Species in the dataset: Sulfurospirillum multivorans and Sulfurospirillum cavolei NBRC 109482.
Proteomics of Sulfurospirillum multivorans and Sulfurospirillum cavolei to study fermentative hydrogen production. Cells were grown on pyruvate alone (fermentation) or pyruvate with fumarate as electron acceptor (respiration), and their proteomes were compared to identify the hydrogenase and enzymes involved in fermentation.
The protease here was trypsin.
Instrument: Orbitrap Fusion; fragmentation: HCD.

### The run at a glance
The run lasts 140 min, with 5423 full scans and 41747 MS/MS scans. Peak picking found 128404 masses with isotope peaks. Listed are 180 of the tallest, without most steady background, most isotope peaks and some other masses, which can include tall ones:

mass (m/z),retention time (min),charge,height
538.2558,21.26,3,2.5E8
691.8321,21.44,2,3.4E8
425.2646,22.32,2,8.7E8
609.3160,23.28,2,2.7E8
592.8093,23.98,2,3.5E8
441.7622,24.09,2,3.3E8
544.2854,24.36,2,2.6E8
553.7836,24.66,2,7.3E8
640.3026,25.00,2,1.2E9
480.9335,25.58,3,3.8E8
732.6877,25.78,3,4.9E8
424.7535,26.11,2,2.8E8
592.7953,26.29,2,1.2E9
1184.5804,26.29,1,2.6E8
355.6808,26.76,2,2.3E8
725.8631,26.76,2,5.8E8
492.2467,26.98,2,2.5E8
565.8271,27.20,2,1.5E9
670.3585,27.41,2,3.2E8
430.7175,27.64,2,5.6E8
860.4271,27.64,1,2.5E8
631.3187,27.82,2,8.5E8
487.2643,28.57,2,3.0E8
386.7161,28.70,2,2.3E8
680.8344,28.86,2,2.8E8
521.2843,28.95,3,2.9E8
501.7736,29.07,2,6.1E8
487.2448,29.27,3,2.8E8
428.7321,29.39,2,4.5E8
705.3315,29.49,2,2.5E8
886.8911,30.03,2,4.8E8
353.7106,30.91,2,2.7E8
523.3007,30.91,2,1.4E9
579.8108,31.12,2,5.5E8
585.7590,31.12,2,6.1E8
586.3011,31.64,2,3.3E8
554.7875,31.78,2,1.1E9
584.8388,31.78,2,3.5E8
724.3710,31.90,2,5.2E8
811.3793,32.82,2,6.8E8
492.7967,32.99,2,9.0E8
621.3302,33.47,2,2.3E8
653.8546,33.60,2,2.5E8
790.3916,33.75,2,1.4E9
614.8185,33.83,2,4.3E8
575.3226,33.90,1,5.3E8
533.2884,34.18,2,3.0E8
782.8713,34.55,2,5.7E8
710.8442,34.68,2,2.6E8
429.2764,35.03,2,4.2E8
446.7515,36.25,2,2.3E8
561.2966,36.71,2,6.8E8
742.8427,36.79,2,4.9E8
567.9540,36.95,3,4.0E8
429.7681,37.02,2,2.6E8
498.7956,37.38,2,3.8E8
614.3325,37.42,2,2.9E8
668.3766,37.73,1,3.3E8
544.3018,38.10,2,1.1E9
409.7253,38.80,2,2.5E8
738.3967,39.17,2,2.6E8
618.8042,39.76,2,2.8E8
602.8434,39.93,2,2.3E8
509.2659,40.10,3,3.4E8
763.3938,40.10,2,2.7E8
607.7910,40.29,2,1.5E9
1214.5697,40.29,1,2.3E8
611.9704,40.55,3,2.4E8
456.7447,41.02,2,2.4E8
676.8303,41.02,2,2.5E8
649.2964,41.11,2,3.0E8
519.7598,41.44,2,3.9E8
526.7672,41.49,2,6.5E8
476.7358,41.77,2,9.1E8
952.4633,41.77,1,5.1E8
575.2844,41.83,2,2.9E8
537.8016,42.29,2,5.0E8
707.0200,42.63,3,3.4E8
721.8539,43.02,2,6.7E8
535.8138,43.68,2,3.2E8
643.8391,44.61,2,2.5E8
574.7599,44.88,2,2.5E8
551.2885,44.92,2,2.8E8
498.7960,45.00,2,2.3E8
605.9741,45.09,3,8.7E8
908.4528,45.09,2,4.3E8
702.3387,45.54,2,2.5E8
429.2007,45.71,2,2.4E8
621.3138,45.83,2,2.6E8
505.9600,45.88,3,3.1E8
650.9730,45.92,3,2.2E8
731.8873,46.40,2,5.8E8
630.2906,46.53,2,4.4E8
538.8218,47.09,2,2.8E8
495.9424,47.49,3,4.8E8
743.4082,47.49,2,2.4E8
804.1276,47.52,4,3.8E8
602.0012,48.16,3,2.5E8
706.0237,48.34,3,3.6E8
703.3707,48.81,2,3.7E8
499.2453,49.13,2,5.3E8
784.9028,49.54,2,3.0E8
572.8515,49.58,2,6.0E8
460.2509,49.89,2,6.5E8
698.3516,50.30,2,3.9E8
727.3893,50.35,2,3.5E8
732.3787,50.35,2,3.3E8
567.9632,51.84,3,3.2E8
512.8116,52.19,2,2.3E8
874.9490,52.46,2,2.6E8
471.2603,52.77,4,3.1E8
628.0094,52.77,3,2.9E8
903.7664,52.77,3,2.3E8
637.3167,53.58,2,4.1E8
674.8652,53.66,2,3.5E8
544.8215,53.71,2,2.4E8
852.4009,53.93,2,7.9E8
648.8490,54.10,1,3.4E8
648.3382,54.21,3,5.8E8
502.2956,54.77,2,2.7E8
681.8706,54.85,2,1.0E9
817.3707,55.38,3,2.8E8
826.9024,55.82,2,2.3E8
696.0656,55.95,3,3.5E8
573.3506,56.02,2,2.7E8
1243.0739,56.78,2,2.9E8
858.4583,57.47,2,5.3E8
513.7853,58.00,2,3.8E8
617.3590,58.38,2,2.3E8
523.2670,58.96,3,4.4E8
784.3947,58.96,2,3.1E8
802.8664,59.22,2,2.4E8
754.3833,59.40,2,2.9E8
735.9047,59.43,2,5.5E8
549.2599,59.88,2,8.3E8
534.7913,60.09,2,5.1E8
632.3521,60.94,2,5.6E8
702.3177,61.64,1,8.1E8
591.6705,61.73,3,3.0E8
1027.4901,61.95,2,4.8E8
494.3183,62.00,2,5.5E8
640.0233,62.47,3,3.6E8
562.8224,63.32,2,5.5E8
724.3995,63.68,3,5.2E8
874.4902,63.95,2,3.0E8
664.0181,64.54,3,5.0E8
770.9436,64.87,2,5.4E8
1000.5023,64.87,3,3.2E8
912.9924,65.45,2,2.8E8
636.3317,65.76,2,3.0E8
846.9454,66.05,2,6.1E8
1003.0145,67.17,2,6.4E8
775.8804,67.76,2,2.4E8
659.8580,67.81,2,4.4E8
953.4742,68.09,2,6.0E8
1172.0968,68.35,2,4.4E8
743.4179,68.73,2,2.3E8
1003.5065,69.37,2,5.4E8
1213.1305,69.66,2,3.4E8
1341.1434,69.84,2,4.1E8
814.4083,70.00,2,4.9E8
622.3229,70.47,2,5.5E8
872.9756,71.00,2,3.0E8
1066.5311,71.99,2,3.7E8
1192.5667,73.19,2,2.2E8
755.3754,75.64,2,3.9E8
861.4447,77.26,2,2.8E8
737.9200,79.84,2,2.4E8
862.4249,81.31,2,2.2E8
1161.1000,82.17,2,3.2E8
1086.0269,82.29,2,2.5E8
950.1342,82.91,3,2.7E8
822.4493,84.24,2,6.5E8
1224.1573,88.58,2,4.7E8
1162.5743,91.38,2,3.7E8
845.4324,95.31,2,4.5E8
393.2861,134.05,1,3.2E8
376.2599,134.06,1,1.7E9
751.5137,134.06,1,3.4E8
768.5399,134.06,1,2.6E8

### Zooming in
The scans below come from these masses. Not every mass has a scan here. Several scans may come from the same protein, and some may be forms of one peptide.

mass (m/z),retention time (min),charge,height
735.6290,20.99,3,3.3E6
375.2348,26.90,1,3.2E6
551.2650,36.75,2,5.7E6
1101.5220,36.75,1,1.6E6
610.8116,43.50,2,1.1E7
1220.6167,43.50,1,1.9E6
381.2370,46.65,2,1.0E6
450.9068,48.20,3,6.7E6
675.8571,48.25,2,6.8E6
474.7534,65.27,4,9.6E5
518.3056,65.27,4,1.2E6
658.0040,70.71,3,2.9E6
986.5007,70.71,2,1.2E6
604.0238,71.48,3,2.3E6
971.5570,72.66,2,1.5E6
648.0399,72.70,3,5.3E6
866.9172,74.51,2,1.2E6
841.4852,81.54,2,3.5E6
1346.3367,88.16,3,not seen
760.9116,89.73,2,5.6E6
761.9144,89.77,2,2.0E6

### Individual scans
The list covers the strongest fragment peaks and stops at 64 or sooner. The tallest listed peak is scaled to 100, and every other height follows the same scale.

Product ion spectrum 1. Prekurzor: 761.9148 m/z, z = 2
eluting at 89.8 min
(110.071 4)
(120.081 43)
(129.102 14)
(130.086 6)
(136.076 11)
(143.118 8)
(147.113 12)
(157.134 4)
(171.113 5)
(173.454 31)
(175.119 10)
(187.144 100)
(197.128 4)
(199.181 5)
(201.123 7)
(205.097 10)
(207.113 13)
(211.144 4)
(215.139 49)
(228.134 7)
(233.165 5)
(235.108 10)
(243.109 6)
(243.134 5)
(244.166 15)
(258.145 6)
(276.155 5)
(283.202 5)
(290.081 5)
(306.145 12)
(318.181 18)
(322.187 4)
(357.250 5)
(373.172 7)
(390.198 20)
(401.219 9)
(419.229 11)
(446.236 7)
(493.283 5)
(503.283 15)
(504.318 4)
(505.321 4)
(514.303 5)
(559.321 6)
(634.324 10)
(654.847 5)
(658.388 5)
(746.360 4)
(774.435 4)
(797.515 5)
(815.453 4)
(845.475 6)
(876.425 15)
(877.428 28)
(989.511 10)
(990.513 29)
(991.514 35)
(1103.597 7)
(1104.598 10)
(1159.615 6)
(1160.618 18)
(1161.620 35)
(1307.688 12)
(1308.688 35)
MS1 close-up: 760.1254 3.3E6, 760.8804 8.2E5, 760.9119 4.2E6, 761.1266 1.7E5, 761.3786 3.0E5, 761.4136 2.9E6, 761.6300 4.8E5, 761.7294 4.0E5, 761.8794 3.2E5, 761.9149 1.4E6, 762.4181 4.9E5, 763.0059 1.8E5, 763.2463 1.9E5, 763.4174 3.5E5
Peak identities:
147.11	y1+ +K
276.16	y2+ +E
390.20	y3+ +N
503.28	y4+ +L
634.32	y5+ +M
876.43	y7+ +NQ
989.51	y8+ +L
1159.62	y10+ +GL
215.14	b2+ +TL
419.23	b4+ +FG
129.10	y1-H2O+
130.09	y1-NH3+
258.15	y2-H2O+
373.17	y3-NH3+
197.13	b2-H2O+
401.22	b4-H2O+
514.30	b5-H2O+
187.14	a2+
143.12	internal-GL-CO
171.11	internal-GL
205.10	internal-FG
228.13	internal-LN
243.11	internal-NQ
318.18	internal-LFG
120.08	imm. F
877.43	y7+ iso1
990.51	y8+ iso1
991.51	y8+ iso2
1160.62	y10+ iso1
1161.62	y10+ iso2
Candidates:
1. TLFGLLNQMLNEK as its M+2 isotope | 99%
Protein: Methyl-accepting chemotaxis protein (SMUL_1352, A0AA86ANC9)

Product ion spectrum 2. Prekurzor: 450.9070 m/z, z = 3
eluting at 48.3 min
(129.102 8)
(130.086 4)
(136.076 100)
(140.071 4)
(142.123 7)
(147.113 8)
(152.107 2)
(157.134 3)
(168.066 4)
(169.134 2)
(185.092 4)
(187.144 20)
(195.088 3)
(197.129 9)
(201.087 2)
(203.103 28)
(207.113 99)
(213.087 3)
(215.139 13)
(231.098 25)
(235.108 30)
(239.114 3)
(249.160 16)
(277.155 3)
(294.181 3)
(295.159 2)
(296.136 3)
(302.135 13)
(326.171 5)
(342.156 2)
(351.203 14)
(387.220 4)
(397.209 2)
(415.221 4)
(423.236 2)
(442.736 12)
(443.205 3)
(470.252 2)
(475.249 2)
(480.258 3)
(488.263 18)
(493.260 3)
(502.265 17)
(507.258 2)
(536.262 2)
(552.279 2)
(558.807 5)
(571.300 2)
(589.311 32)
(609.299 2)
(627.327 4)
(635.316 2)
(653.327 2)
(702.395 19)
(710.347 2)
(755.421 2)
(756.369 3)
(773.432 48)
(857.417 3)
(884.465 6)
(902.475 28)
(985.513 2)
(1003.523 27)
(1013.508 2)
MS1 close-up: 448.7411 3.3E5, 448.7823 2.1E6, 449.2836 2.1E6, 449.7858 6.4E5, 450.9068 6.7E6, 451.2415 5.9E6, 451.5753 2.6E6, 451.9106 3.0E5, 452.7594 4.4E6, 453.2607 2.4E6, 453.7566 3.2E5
Peak identities:
147.11	y1+ +K
294.18	y2+ +F
351.20	y3+ +G
488.26	y4+ +H
589.31	y5+ +T
295.16	y5++
702.40	y6+ +I
773.43	y7+ +A
387.22	y7++
902.48	y8+ +E
1003.52	y9+ +T
502.27	y9++
558.81	y10++ +I
235.11	b2+ +AY
129.10	y1-H2O+
130.09	y1-NH3+
277.16	y2-NH3+
470.25	y4-H2O+
571.30	y5-H2O+
755.42	y7-H2O+
884.47	y8-H2O+
442.74	y8-H2O++
985.51	y9-H2O+
493.26	y9-H2O++
207.11	a2+
187.14	internal-IT-CO
195.09	internal-HG
197.13	internal-IT-H2O
201.09	internal-EA
203.10	internal-TE-CO
213.09	internal-TE-H2O
215.14	internal-IT
231.10	internal-TE
239.11	internal-TH
296.14	internal-THG
302.14	internal-TEA
342.16	internal-HGF
415.22	internal-ITEA
423.24	internal-AITH
443.21	internal-THGF
136.08	imm. Y
Candidates:
1. AYITEAITHGFK | 99%
Protein: hydroxymethylpyrimidine kinase (thiD, A0AA86AKT0)

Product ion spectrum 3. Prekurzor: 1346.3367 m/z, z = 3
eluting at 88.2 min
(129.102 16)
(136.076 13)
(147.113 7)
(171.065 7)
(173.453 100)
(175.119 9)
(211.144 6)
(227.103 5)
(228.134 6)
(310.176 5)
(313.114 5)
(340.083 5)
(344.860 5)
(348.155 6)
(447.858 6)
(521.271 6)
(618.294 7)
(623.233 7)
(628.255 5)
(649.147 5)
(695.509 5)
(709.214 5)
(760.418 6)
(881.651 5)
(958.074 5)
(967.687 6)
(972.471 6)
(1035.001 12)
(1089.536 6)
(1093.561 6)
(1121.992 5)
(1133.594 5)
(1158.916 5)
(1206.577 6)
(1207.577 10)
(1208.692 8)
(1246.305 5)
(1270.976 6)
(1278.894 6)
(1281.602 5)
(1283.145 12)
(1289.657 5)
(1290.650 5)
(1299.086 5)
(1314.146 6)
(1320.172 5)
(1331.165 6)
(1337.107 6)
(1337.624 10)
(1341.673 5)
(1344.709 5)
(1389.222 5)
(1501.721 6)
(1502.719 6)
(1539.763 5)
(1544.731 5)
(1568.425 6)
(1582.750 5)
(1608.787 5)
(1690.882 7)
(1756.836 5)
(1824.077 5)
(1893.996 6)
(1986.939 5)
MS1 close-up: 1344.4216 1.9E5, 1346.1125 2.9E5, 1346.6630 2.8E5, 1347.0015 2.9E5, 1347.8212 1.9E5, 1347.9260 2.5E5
Peak identities: no assignments
Candidates: unassigned

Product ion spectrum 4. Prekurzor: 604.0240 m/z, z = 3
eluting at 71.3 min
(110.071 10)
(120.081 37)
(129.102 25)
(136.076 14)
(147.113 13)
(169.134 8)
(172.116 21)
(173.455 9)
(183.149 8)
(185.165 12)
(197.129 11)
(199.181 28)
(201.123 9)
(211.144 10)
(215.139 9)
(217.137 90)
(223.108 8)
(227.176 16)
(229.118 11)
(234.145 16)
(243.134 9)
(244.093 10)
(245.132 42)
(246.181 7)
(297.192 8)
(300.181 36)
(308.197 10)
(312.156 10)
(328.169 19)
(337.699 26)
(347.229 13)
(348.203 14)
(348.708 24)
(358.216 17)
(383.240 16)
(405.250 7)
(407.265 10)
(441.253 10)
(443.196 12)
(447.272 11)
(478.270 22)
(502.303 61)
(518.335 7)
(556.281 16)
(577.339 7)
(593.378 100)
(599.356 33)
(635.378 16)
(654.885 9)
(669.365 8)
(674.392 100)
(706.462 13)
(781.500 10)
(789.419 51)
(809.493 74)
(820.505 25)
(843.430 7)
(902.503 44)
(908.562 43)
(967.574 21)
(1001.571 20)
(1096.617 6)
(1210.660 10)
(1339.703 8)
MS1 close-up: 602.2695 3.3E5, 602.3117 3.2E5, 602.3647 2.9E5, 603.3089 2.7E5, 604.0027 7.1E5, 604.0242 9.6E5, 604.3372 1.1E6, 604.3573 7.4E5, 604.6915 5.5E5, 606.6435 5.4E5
Peak identities:
147.11	y1+ +K
234.15	y2+ +S
347.23	y3+ +I
478.27	y4+ +M
577.34	y5+ +V
674.39	y6+ +P
337.70	y6++
789.42	y7+ +D
902.50	y8+ +I
1001.57	y9+ +V
654.89	y12++ +PPL
502.30	b4+
599.36	b5+ +P
300.18	b5++
348.71	b6++ +P
809.49	b7+ +L
405.25	b7++
908.56	b8+ +V
129.10	y1-H2O+
781.50	a7+
169.13	internal-PV-CO
183.15	internal-PL-CO
197.13	internal-PV
201.12	internal-IS
211.14	internal-PL
229.12	internal-ID
308.20	internal-PLP
312.16	internal-DPV
328.17	internal-PVM
407.27	internal-PPLV
441.25	internal-PVMI
443.20	internal-DPVM
518.34	internal-PLPPL
635.38	internal-PPLVID
136.08	imm. Y
Candidates:
1. KYPLPPLVIDPVMISK | 99%
Protein: hydroxymethylpyrimidine kinase (thiD, A0AA86AKT0)
Looks chimeric with: MLLIENEFNIPLHVK, 3+, precursor 604.00. Ions: b2+ 245.13, y2+ 246.18, b3+ 358.22, y3+ 383.24, y5+ 593.38, y6+ 706.46, y7+ 820.51, b7+ 843.43, y8+ 967.57, y9+ 1096.62, y10+ 1210.66, y11+ 1339.70

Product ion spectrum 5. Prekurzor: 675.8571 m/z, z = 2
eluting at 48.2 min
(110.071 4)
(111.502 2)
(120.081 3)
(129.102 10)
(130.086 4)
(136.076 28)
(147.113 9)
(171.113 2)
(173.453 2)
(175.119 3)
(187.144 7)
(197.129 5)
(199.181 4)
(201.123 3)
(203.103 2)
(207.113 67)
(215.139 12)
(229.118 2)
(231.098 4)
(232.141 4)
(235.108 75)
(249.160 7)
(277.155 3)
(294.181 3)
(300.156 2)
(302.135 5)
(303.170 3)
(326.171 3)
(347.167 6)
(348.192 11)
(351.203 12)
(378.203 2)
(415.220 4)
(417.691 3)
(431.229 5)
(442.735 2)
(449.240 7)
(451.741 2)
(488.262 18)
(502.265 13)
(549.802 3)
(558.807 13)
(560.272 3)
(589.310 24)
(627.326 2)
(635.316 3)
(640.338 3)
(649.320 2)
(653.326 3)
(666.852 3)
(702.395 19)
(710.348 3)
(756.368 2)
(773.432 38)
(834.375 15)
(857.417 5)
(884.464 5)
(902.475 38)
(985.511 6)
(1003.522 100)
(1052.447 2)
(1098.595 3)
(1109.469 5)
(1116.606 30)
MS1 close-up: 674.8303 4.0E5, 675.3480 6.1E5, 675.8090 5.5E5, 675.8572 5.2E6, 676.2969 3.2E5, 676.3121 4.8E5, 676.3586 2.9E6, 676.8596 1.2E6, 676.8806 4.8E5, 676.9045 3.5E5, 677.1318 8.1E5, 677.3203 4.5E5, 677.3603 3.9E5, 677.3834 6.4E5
Same neutral mass as scan 2, at another charge and at about the same time. Shared peaks include that scan's y4+, y5+, y6+, y7+, y8+, y9+, y9++ and y10++.
Peak identities:
147.11	y1+ +K
294.18	y2+ +F
351.20	y3+ +G
488.26	y4+ +H
589.31	y5+ +T
702.40	y6+ +I
773.43	y7+ +A
902.48	y8+ +E
451.74	y8++
1003.52	y9+ +T
502.27	y9++
1116.61	y10+ +I
558.81	y10++
640.34	y11++ +Y
235.11	b2+ +AY
348.19	b3+ +I
449.24	b4+ +T
649.32	b6+ +EA
129.10	y1-H2O+
130.09	y1-NH3+
277.16	y2-NH3+
884.46	y8-H2O+
442.74	y8-H2O++
985.51	y9-H2O+
1098.60	y10-H2O+
549.80	y10-H2O++
431.23	b4-H2O+
560.27	b5-H2O+
207.11	a2+
666.85	p-H2O++
187.14	internal-IT-CO
197.13	internal-IT-H2O
203.10	internal-TE-CO
215.14	internal-IT
231.10	internal-TE
302.14	internal-TEA
378.20	internal-YIT
415.22	internal-ITEA
110.07	imm. H
120.08	imm. F
136.08	imm. Y
Candidates:
1. AYITEAITHGFK | 99%
Protein: hydroxymethylpyrimidine kinase (thiD, A0AA86AKT0)

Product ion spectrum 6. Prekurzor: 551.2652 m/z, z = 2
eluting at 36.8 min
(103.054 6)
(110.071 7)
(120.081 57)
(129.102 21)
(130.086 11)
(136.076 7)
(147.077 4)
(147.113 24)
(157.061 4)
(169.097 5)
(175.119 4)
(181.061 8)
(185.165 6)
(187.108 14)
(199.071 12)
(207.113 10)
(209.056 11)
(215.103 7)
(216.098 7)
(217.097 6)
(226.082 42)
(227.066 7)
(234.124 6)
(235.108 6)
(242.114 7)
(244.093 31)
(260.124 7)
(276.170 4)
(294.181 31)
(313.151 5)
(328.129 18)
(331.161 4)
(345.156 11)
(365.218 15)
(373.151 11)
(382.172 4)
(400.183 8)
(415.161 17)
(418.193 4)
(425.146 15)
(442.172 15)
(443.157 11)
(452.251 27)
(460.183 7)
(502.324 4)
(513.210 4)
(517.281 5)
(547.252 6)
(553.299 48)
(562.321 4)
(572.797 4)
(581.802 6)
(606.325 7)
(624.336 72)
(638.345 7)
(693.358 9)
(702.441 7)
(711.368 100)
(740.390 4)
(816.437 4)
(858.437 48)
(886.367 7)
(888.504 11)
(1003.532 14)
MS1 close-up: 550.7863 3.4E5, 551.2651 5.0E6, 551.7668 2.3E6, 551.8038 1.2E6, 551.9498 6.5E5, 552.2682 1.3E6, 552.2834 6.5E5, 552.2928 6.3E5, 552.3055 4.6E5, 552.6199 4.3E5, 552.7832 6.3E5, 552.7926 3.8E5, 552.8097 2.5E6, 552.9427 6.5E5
Peak identities:
147.11	y1+ +K
294.18	y2+ +F
365.22	y3+ +A
452.25	y4+ +S
553.30	y5+ +T
624.34	y6+ +A
711.37	y7+ +S
858.44	y8+ +F
244.09	b2+ +EN
129.10	y1-H2O+
130.09	y1-NH3+
276.17	y2-H2O+
606.33	y6-H2O+
693.36	y7-H2O+
226.08	b2-H2O+
227.07	b2-NH3+
373.15	b3-H2O+
460.18	b4-H2O+
216.10	a2+
207.11	internal-FS-CO
217.10	internal-FS-H2O
235.11	internal-FS
242.11	internal-SAT-H2O
260.12	internal-SAT
331.16	internal-ATSA
120.08	imm. F
Candidates:
1. ENFSATSAFK | 99%
Protein: Methyl-accepting chemotaxis protein (SMUL_1352, A0AA86ANC9)
Looks chimeric with: VDGETVLIEK, 2+, precursor 551.80. Ions: b2+ 215.10, y4+ 502.32, y6+ 702.44, y8+ 888.50, y9+ 1003.53

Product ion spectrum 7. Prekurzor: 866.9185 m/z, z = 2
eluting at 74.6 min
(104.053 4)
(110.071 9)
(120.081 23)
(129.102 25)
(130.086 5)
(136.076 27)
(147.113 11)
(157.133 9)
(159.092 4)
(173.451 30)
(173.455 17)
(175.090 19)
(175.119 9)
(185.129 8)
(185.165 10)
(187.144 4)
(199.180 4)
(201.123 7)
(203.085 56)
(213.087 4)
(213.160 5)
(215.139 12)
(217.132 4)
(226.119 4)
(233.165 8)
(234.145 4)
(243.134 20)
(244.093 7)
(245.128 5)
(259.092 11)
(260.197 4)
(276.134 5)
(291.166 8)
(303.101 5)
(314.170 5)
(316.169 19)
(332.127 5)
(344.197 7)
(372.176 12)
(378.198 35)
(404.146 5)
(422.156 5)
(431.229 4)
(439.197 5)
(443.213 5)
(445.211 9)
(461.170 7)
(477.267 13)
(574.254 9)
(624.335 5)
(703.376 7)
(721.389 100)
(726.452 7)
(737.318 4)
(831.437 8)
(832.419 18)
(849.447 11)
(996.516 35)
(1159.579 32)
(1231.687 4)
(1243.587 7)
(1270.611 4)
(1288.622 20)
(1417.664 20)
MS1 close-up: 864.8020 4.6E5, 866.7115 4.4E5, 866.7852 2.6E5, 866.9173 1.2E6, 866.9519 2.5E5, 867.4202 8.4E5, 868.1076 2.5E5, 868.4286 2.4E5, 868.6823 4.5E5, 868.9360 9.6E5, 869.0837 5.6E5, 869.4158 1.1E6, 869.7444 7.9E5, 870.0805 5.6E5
Peak identities:
147.11	y1+ +K
234.15	y2+ +S
291.17	y3+ +G
378.20	y4+ +S
477.27	y5+ +V
624.34	y6+ +F
721.39	y7+ +P
849.45	y8+ +Q
996.52	y9+ +F
1159.58	y10+ +Y
1288.62	y11+ +E
1417.66	y12+ +E
203.09	b2+ +MA
316.17	b3+ +I
445.21	b4+ +E
574.25	b5+ +E
737.32	b6+ +Y
129.10	y1-H2O+
130.09	y1-NH3+
703.38	y7-H2O+
831.44	y8-H2O+
832.42	y8-NH3+
1270.61	y11-H2O+
175.09	a2+
157.13	internal-AI-CO
185.13	internal-AI
215.14	internal-IE-CO
217.13	internal-PF-CO
226.12	internal-QP
243.13	internal-IE
245.13	internal-PF
259.09	internal-EE
276.13	internal-FQ
314.17	internal-AIE
344.20	internal-PFV
372.18	internal-IEE
404.15	internal-EEY-H2O
422.16	internal-EEY
431.23	internal-PFVS
439.20	internal-YFQ
443.21	internal-AIEE
104.05	imm. M
120.08	imm. F
136.08	imm. Y
Candidates:
1. MAIEEYFQPFVSGSK | 99%
Protein: histidine kinase (SMUL_0744, A0AA86AM22)

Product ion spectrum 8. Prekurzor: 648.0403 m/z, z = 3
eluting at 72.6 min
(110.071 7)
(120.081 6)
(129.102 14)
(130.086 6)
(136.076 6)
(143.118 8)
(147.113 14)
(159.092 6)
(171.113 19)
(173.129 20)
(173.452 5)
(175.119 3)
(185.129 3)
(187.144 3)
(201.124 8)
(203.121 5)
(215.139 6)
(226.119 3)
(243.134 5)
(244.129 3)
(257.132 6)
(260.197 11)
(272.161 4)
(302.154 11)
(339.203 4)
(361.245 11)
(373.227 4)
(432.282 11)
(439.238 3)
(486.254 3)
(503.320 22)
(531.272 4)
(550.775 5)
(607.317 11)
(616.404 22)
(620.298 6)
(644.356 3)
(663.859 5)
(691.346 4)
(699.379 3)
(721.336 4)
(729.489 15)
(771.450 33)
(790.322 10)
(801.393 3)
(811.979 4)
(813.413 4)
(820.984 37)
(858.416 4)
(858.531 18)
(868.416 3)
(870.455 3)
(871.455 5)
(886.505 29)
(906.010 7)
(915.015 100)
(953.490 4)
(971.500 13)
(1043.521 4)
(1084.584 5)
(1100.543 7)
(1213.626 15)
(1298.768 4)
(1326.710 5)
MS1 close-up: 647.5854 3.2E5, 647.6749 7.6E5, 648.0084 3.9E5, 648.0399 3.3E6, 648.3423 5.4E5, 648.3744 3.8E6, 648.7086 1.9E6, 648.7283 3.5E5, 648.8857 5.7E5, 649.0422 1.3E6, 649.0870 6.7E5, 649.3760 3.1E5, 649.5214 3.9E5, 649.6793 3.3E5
Peak identities:
147.11	y1+ +K
260.20	y2+ +L
361.25	y3+ +T
432.28	y4+ +A
503.32	y5+ +A
616.40	y6+ +I
729.49	y7+ +I
858.53	y8+ +E
1298.77	y12+
771.45	y14++ +SR
820.98	y15++ +V
886.51	y16++ +M
915.02	y17++ +G
171.11	b2+ +IG
302.15	b3+ +M
644.36	b6+ +VSR
870.46	b8+ +PE
971.50	b9+ +T
486.25	b9++
1084.58	b10+ +I
1213.63	b11+ +E
607.32	b11++
1326.71	b12+ +I
663.86	b12++
129.10	y1-H2O+
130.09	y1-NH3+
811.98	y15-H2O++
906.01	y17-H2O++
953.49	b9-H2O+
143.12	a2+
185.13	internal-IA
187.14	internal-TI-CO
215.14	internal-TI
226.12	internal-AAT-H2O
243.13	internal-IE
244.13	internal-AAT
Candidates:
1. IGMVSRPETIEIIAATLK | 99%
Protein: hydroxymethylpyrimidine kinase (thiD, A0AA86AKT0)

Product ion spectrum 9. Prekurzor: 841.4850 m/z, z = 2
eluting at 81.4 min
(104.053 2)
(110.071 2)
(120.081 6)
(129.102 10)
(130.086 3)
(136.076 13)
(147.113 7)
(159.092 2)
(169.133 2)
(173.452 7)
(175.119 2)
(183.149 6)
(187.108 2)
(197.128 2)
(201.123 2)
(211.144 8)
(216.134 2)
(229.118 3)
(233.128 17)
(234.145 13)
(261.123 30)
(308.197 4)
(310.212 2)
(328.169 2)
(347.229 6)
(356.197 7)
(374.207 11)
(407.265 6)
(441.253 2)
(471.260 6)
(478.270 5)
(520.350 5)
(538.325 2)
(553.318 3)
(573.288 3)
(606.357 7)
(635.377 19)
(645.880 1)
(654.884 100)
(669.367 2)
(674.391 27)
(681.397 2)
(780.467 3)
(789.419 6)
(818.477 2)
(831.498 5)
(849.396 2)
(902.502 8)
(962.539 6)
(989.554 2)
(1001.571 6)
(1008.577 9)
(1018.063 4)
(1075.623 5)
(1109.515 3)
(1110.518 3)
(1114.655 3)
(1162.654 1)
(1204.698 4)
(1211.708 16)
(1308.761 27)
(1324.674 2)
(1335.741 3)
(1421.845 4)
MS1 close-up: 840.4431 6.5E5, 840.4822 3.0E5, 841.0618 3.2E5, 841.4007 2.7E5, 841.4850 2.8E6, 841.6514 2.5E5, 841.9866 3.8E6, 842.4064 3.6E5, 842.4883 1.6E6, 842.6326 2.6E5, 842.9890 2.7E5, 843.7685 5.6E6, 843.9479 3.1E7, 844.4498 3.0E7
Compared with scan 4, this peptide measures about 128.09 Da lighter. Recurring here: that scan's y2+, y3+, y4+, y6+, y7+, y8+, y9+ and y12++. Shifted by that mass: that scan's b4+ to 374.21 (b3+ here), b5+ to 471.26 (b4+ here), b7+ to 681.40 (b6+ here), b8+ to 780.47 (b7+ here).
Peak identities:
147.11	y1+ +K
234.15	y2+ +S
347.23	y3+ +I
478.27	y4+ +M
674.39	y6+ +PV
789.42	y7+ +D
902.50	y8+ +I
1001.57	y9+ +V
1114.66	y10+ +L
1211.71	y11+ +P
606.36	y11++
1308.76	y12+ +P
654.88	y12++
1421.85	y13+ +L
261.12	b2+ +YP
374.21	b3+ +L
471.26	b4+ +P
681.40	b6+ +PL
780.47	b7+ +V
1008.58	b9+ +ID
1204.70	b11+ +PV
1335.74	b12+ +M
129.10	y1-H2O+
130.09	y1-NH3+
216.13	y2-H2O+
645.88	y12-H2O++
356.20	b3-H2O+
233.13	a2+
169.13	internal-PV-CO
183.15	internal-PL-CO
197.13	internal-PV
201.12	internal-IS
211.14	internal-PL
229.12	internal-ID
308.20	internal-PLP
310.21	internal-PLV
328.17	internal-PVM
407.27	internal-PPLV
441.25	internal-PVMI
520.35	internal-PPLVI
538.33	internal-PLVID
635.38	internal-PPLVID
104.05	imm. M
136.08	imm. Y
Candidates:
1. YPLPPLVIDPVMISK | 99%
Protein: hydroxymethylpyrimidine kinase (thiD, A0AA86AKT0)

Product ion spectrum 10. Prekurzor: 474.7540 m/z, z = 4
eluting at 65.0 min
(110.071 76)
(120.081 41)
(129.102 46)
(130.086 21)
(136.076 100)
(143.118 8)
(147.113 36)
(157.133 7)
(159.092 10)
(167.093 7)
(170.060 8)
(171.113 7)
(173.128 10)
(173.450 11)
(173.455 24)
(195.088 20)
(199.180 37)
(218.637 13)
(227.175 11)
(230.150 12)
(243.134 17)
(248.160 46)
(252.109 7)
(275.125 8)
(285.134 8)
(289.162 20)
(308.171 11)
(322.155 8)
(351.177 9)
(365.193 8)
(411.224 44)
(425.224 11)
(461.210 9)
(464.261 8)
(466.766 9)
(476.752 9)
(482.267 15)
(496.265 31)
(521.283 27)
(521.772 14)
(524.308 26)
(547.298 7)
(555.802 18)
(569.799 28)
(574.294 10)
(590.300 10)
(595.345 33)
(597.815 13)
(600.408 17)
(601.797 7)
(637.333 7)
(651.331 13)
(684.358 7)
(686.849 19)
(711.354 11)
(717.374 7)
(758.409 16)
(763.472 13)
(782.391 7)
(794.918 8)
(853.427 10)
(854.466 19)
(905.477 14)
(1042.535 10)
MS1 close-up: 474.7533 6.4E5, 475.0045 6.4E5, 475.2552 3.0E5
Peak identities:
147.11	y1+ +K
248.16	y2+ +T
411.22	y3+ +Y
524.31	y4+ +L
595.35	y5+ +A
758.41	y6+ +Y
905.48	y7+ +F
1042.54	y8+ +H
521.77	y8++
590.30	y9++ +H
794.92	y14++
171.11	b2+ +LG
308.17	b3+ +H
365.19	b4+ +G
464.26	b5+ +V
521.28	b6+ +G
854.47	b9+ +PVH
496.27	b10++ +H
569.80	b11++ +F
651.33	b12++ +Y
686.85	b13++ +A
129.10	y1-H2O+
130.09	y1-NH3+
230.15	y2-H2O+
143.12	a2+
167.09	internal-GH-CO
195.09	internal-GH
252.11	internal-GHG
275.13	internal-HH
285.13	internal-HF
351.18	internal-GHGV
110.07	imm. H
120.08	imm. F
136.08	imm. Y
Candidates:
1. LGHGVGPVHHFYALYTK | 99%
Protein: hydroxymethylpyrimidine kinase (thiD, A0AA86AKT0)

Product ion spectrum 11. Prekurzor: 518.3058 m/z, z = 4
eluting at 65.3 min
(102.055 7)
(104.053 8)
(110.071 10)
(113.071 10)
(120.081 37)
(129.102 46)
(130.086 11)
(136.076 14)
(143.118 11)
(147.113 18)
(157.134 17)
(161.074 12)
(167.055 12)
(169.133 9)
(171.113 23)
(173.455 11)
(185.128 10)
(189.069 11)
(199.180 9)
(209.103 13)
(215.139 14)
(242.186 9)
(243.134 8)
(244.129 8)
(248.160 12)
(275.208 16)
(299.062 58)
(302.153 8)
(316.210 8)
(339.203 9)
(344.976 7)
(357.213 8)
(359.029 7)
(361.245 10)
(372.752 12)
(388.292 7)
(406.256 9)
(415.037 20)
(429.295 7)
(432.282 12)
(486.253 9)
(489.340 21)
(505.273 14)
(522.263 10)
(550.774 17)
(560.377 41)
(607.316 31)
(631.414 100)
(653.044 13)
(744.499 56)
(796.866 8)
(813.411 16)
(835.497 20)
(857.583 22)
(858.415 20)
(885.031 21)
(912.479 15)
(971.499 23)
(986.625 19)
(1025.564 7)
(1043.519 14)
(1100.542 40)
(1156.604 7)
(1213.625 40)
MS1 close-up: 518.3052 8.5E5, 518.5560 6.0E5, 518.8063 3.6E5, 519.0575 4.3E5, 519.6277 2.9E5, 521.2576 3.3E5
Against scan 8, the neutral mass is about 128.10 Da heavier. The peaks in common include scan 8's b2+, b3+, b9+, b9++, b11+, b11++ and y1+. Moved by the same mass: that scan's y2+ to 388.29 (y3+ here), y3+ to 489.34 (y4+ here), y4+ to 560.38 (y5+ here), y5+ to 631.41 (y6+ here), y6+ to 744.50 (y7+ here).
Peak identities:
147.11	y1+ +K
275.21	y2+ +K
388.29	y3+ +L
489.34	y4+ +T
560.38	y5+ +A
631.41	y6+ +A
316.21	y6++
744.50	y7+ +I
372.75	y7++
857.58	y8+ +I
429.30	y8++
986.63	y9+ +E
835.50	y15++
885.03	y16++ +V
653.04	y18+++ +GM
171.11	b2+ +IG
302.15	b3+ +M
971.50	b9+
486.25	b9++
1213.63	b11+ +IE
607.32	b11++
129.10	y1-H2O+
130.09	y1-NH3+
143.12	a2+
157.13	internal-IA-CO
161.07	internal-GM-CO
185.13	internal-IA
189.07	internal-GM
215.14	internal-TI
242.19	internal-LK
243.13	internal-IE
244.13	internal-AAT
357.21	internal-IAAT
102.06	imm. E
104.05	imm. M
Candidates:
1. IGMVSRPETIEIIAATLKK | 99%
Protein: hydroxymethylpyrimidine kinase (thiD, A0AA86AKT0)

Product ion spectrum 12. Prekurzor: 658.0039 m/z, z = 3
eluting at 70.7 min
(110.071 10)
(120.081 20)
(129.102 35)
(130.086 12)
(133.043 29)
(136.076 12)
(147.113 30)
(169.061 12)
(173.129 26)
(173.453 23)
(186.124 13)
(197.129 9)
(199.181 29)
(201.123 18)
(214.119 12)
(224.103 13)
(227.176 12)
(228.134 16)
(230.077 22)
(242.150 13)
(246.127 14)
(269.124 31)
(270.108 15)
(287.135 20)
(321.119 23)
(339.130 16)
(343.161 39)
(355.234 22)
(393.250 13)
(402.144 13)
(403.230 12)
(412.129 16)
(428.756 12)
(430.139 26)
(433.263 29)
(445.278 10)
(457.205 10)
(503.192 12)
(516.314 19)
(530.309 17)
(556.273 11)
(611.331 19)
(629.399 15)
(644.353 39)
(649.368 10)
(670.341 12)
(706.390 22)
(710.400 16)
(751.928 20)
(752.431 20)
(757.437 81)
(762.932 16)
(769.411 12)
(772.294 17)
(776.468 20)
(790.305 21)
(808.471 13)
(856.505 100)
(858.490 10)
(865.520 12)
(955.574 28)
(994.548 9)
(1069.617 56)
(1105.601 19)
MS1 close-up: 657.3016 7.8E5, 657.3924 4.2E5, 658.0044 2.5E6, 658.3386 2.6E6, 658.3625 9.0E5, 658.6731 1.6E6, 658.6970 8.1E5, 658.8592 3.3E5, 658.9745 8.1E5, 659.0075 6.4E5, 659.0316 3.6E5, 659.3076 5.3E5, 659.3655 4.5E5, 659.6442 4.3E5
Peak identities:
147.11	y1+ +K
393.25	y3+ +FV
197.13	y3++
530.31	y4+ +H
644.35	y5+ +N
757.44	y6+ +I
856.51	y7+ +V
428.76	y7++
955.57	y8+ +V
1069.62	y9+ +N
649.37	y11++ +DI
706.39	y12++ +N
762.93	y13++ +L
790.31	b7+
129.10	y1-H2O+
130.09	y1-NH3+
169.06	b2-H2O+
270.11	b3-H2O+
430.14	b4-H2O+
772.29	b7-H2O+
186.12	internal-NV-CO
214.12	internal-NV
228.13	internal-LN
230.08	internal-ND
343.16	internal-LND
457.21	internal-NDIN
503.19	internal-C(cam)LND
110.07	imm. H
120.08	imm. F
133.04	imm. C(cam)
Candidates:
1. EGTC(cam)LNDINVVINHFVK | 99%
Protein: Methyl-accepting chemotaxis protein (SMUL_1352, A0AA86ANC9)

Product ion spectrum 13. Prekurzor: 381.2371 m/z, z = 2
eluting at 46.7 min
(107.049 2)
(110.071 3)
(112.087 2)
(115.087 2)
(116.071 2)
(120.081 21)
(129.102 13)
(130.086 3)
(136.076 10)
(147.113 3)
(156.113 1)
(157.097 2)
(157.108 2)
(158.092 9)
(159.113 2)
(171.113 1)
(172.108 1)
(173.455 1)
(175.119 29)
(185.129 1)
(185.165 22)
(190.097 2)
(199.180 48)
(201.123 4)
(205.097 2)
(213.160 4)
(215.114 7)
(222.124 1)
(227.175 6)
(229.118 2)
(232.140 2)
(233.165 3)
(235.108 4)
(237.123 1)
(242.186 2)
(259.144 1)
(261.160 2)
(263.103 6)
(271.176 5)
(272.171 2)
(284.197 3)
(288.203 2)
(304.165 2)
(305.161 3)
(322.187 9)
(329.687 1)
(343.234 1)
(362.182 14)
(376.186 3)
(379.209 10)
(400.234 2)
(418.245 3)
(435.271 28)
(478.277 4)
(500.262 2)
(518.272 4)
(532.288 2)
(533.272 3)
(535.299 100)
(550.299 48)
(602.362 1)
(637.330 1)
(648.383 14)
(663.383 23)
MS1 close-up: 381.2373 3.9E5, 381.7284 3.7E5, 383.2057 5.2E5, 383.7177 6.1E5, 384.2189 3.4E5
Peak identities:
175.12	y1+ +R
232.14	y2+ +G
379.21	y3+ +F
478.28	y4+ +V
535.30	y5+ +G
648.38	y6+ +I
227.18	b2+ +LI
284.20	b3+ +G
157.11	y1-H2O+
158.09	y1-NH3+
215.11	y2-NH3+
362.18	y3-NH3+
518.27	y5-NH3+
199.18	a2+
129.10	internal-GV-CO
157.10	internal-GV
171.11	internal-IG
205.10	internal-FG
304.17	internal-GVF
112.09	imm. R-NH3
120.08	imm. F
Candidates:
1. LIGVFGR | 99%
Protein: histidine kinase (SMUL_0744, A0AA86AM22)
Looks chimeric with: KLTYSDLFR, 3+, precursor 381.54. Ions: b2+ 242.19, y2+ 322.19, b3+ 343.23, y3+ 435.27, y4+ 550.30, y5+ 637.33

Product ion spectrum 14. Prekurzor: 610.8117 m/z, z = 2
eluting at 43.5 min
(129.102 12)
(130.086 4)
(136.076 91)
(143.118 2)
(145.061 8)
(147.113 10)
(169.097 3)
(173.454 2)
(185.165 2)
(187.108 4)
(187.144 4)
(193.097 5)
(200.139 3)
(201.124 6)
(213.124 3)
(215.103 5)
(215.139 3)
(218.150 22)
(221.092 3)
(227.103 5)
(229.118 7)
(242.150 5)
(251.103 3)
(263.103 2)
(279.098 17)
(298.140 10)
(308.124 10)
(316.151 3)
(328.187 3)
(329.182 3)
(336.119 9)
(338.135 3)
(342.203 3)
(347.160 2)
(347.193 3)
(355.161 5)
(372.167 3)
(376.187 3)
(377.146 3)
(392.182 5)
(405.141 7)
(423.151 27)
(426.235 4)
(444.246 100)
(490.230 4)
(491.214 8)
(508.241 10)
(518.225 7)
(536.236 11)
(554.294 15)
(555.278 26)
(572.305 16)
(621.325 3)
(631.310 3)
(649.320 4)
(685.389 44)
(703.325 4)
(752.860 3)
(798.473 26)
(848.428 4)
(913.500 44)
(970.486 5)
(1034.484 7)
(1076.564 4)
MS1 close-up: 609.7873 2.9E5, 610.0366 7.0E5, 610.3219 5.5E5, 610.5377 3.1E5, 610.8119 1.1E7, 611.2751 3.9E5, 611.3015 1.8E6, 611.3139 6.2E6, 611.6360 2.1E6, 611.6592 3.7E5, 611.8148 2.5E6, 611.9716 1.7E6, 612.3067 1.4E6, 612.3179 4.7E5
Peak identities:
147.11	y1+ +K
218.15	y2+ +A
347.19	y3+ +E
444.25	y4+ +P
572.31	y5+ +Q
685.39	y6+ +L
798.47	y7+ +L
913.50	y8+ +D
1076.56	y9+ +Y
145.06	b2+ +SG
308.12	b3+ +Y
423.15	b4+ +D
536.24	b5+ +L
649.32	b6+ +L
129.10	y1-H2O+
130.09	y1-NH3+
200.14	y2-H2O+
201.12	y2-NH3+
329.18	y3-H2O+
426.24	y4-H2O+
554.29	y5-H2O+
555.28	y5-NH3+
405.14	b4-H2O+
518.23	b5-H2O+
631.31	b6-H2O+
508.24	a5+
621.33	a6+
193.10	internal-GY-CO
221.09	internal-GY
227.10	internal-PE
229.12	internal-DL
242.15	internal-LQ
251.10	internal-YD-CO
279.10	internal-YD
298.14	internal-PEA
336.12	internal-GYD
342.20	internal-DLL
355.16	internal-QPE
392.18	internal-YDL
136.08	imm. Y
Candidates:
1. SGYDLLQPEAK | 99%
Protein: hydroxymethylpyrimidine kinase (thiD, A0AA86AKT0)

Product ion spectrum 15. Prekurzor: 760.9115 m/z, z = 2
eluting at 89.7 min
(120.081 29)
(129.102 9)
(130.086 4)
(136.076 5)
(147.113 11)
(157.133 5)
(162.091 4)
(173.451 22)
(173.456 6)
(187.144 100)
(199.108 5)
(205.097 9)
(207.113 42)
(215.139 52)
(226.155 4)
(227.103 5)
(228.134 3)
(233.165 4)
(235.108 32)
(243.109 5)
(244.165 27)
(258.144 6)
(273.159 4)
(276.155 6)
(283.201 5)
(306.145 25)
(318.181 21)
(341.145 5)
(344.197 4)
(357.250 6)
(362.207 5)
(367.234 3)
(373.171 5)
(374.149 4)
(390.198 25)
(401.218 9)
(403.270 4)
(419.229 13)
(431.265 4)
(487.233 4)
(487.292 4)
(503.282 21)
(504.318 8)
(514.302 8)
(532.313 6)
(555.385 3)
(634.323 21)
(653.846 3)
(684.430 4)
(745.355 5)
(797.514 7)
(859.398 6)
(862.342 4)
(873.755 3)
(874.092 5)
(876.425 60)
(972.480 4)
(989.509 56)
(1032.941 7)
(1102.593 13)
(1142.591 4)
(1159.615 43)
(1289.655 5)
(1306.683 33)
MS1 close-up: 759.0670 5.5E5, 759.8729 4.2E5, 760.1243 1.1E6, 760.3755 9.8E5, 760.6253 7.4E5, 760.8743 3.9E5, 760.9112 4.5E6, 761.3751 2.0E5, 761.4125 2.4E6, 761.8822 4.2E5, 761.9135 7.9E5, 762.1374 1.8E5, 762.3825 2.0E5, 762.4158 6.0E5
Peak identities:
147.11	y1+ +K
276.16	y2+ +E
390.20	y3+ +N
503.28	y4+ +L
634.32	y5+ +M
876.43	y7+ +NQ
989.51	y8+ +L
1102.59	y9+ +L
1159.62	y10+ +G
1306.68	y11+ +F
653.85	y11++
215.14	b2+ +TL
362.21	b3+ +F
419.23	b4+ +G
532.31	b5+ +L
129.10	y1-H2O+
130.09	y1-NH3+
258.14	y2-H2O+
373.17	y3-NH3+
745.36	y6-NH3+
859.40	y7-NH3+
972.48	y8-NH3+
1142.59	y10-NH3+
1289.66	y11-NH3+
344.20	b3-H2O+
401.22	b4-H2O+
514.30	b5-H2O+
187.14	a2+
504.32	a5+
205.10	internal-FG
228.13	internal-LN
243.11	internal-NQ
318.18	internal-LFG
374.15	internal-NQM
431.27	internal-LFGL
487.23	internal-LNQM
120.08	imm. F
Candidates:
1. TLFGLLNQMLNEK | 99%
Protein: Methyl-accepting chemotaxis protein (SMUL_1352, A0AA86ANC9)

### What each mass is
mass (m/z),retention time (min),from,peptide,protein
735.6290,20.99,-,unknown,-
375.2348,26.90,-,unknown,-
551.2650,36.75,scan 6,ENFSATSAFK,Methyl-accepting chemotaxis protein (A0AA86ANC9)
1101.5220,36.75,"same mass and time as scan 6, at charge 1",ENFSATSAFK,Methyl-accepting chemotaxis protein (A0AA86ANC9)
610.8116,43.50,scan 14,SGYDLLQPEAK,thiD
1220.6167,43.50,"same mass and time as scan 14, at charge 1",SGYDLLQPEAK,thiD
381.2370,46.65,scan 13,LIGVFGR,histidine kinase (A0AA86AM22)
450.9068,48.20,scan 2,AYITEAITHGFK,thiD
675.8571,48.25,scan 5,AYITEAITHGFK,thiD
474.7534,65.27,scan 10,LGHGVGPVHHFYALYTK,thiD
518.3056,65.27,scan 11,IGMVSRPETIEIIAATLKK,thiD
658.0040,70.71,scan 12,EGTC(cam)LNDINVVINHFVK,Methyl-accepting chemotaxis protein (A0AA86ANC9)
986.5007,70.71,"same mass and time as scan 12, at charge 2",EGTC(cam)LNDINVVINHFVK,Methyl-accepting chemotaxis protein (A0AA86ANC9)
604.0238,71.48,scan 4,KYPLPPLVIDPVMISK,thiD
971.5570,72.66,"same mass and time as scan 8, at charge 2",IGMVSRPETIEIIAATLK,thiD
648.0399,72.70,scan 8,IGMVSRPETIEIIAATLK,thiD
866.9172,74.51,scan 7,MAIEEYFQPFVSGSK,histidine kinase (A0AA86AM22)
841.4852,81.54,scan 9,YPLPPLVIDPVMISK,thiD
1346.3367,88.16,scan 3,unknown,-
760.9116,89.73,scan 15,TLFGLLNQMLNEK,Methyl-accepting chemotaxis protein (A0AA86ANC9)
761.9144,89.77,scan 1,TLFGLLNQMLNEK as its M+2 isotope,Methyl-accepting chemotaxis protein (A0AA86ANC9)

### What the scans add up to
- Scans 1, 6, 12 and 15: 3 peptides of Methyl-accepting chemotaxis protein (SMUL_1352, A0AA86ANC9). These scans cover residues 297-306, 328-344 and 351-363 of its 367 residues.
- Scans 2, 4, 5, 8, 9, 10, 11 and 14: 7 peptides of hydroxymethylpyrimidine kinase (thiD, A0AA86AKT0). These scans cover residues 76-120 and 234-262 of its 267 residues.
- Scans 7 and 13: 2 peptides of histidine kinase (SMUL_0744, A0AA86AM22). These scans cover residues 243-249 and 356-370 of its 415 residues.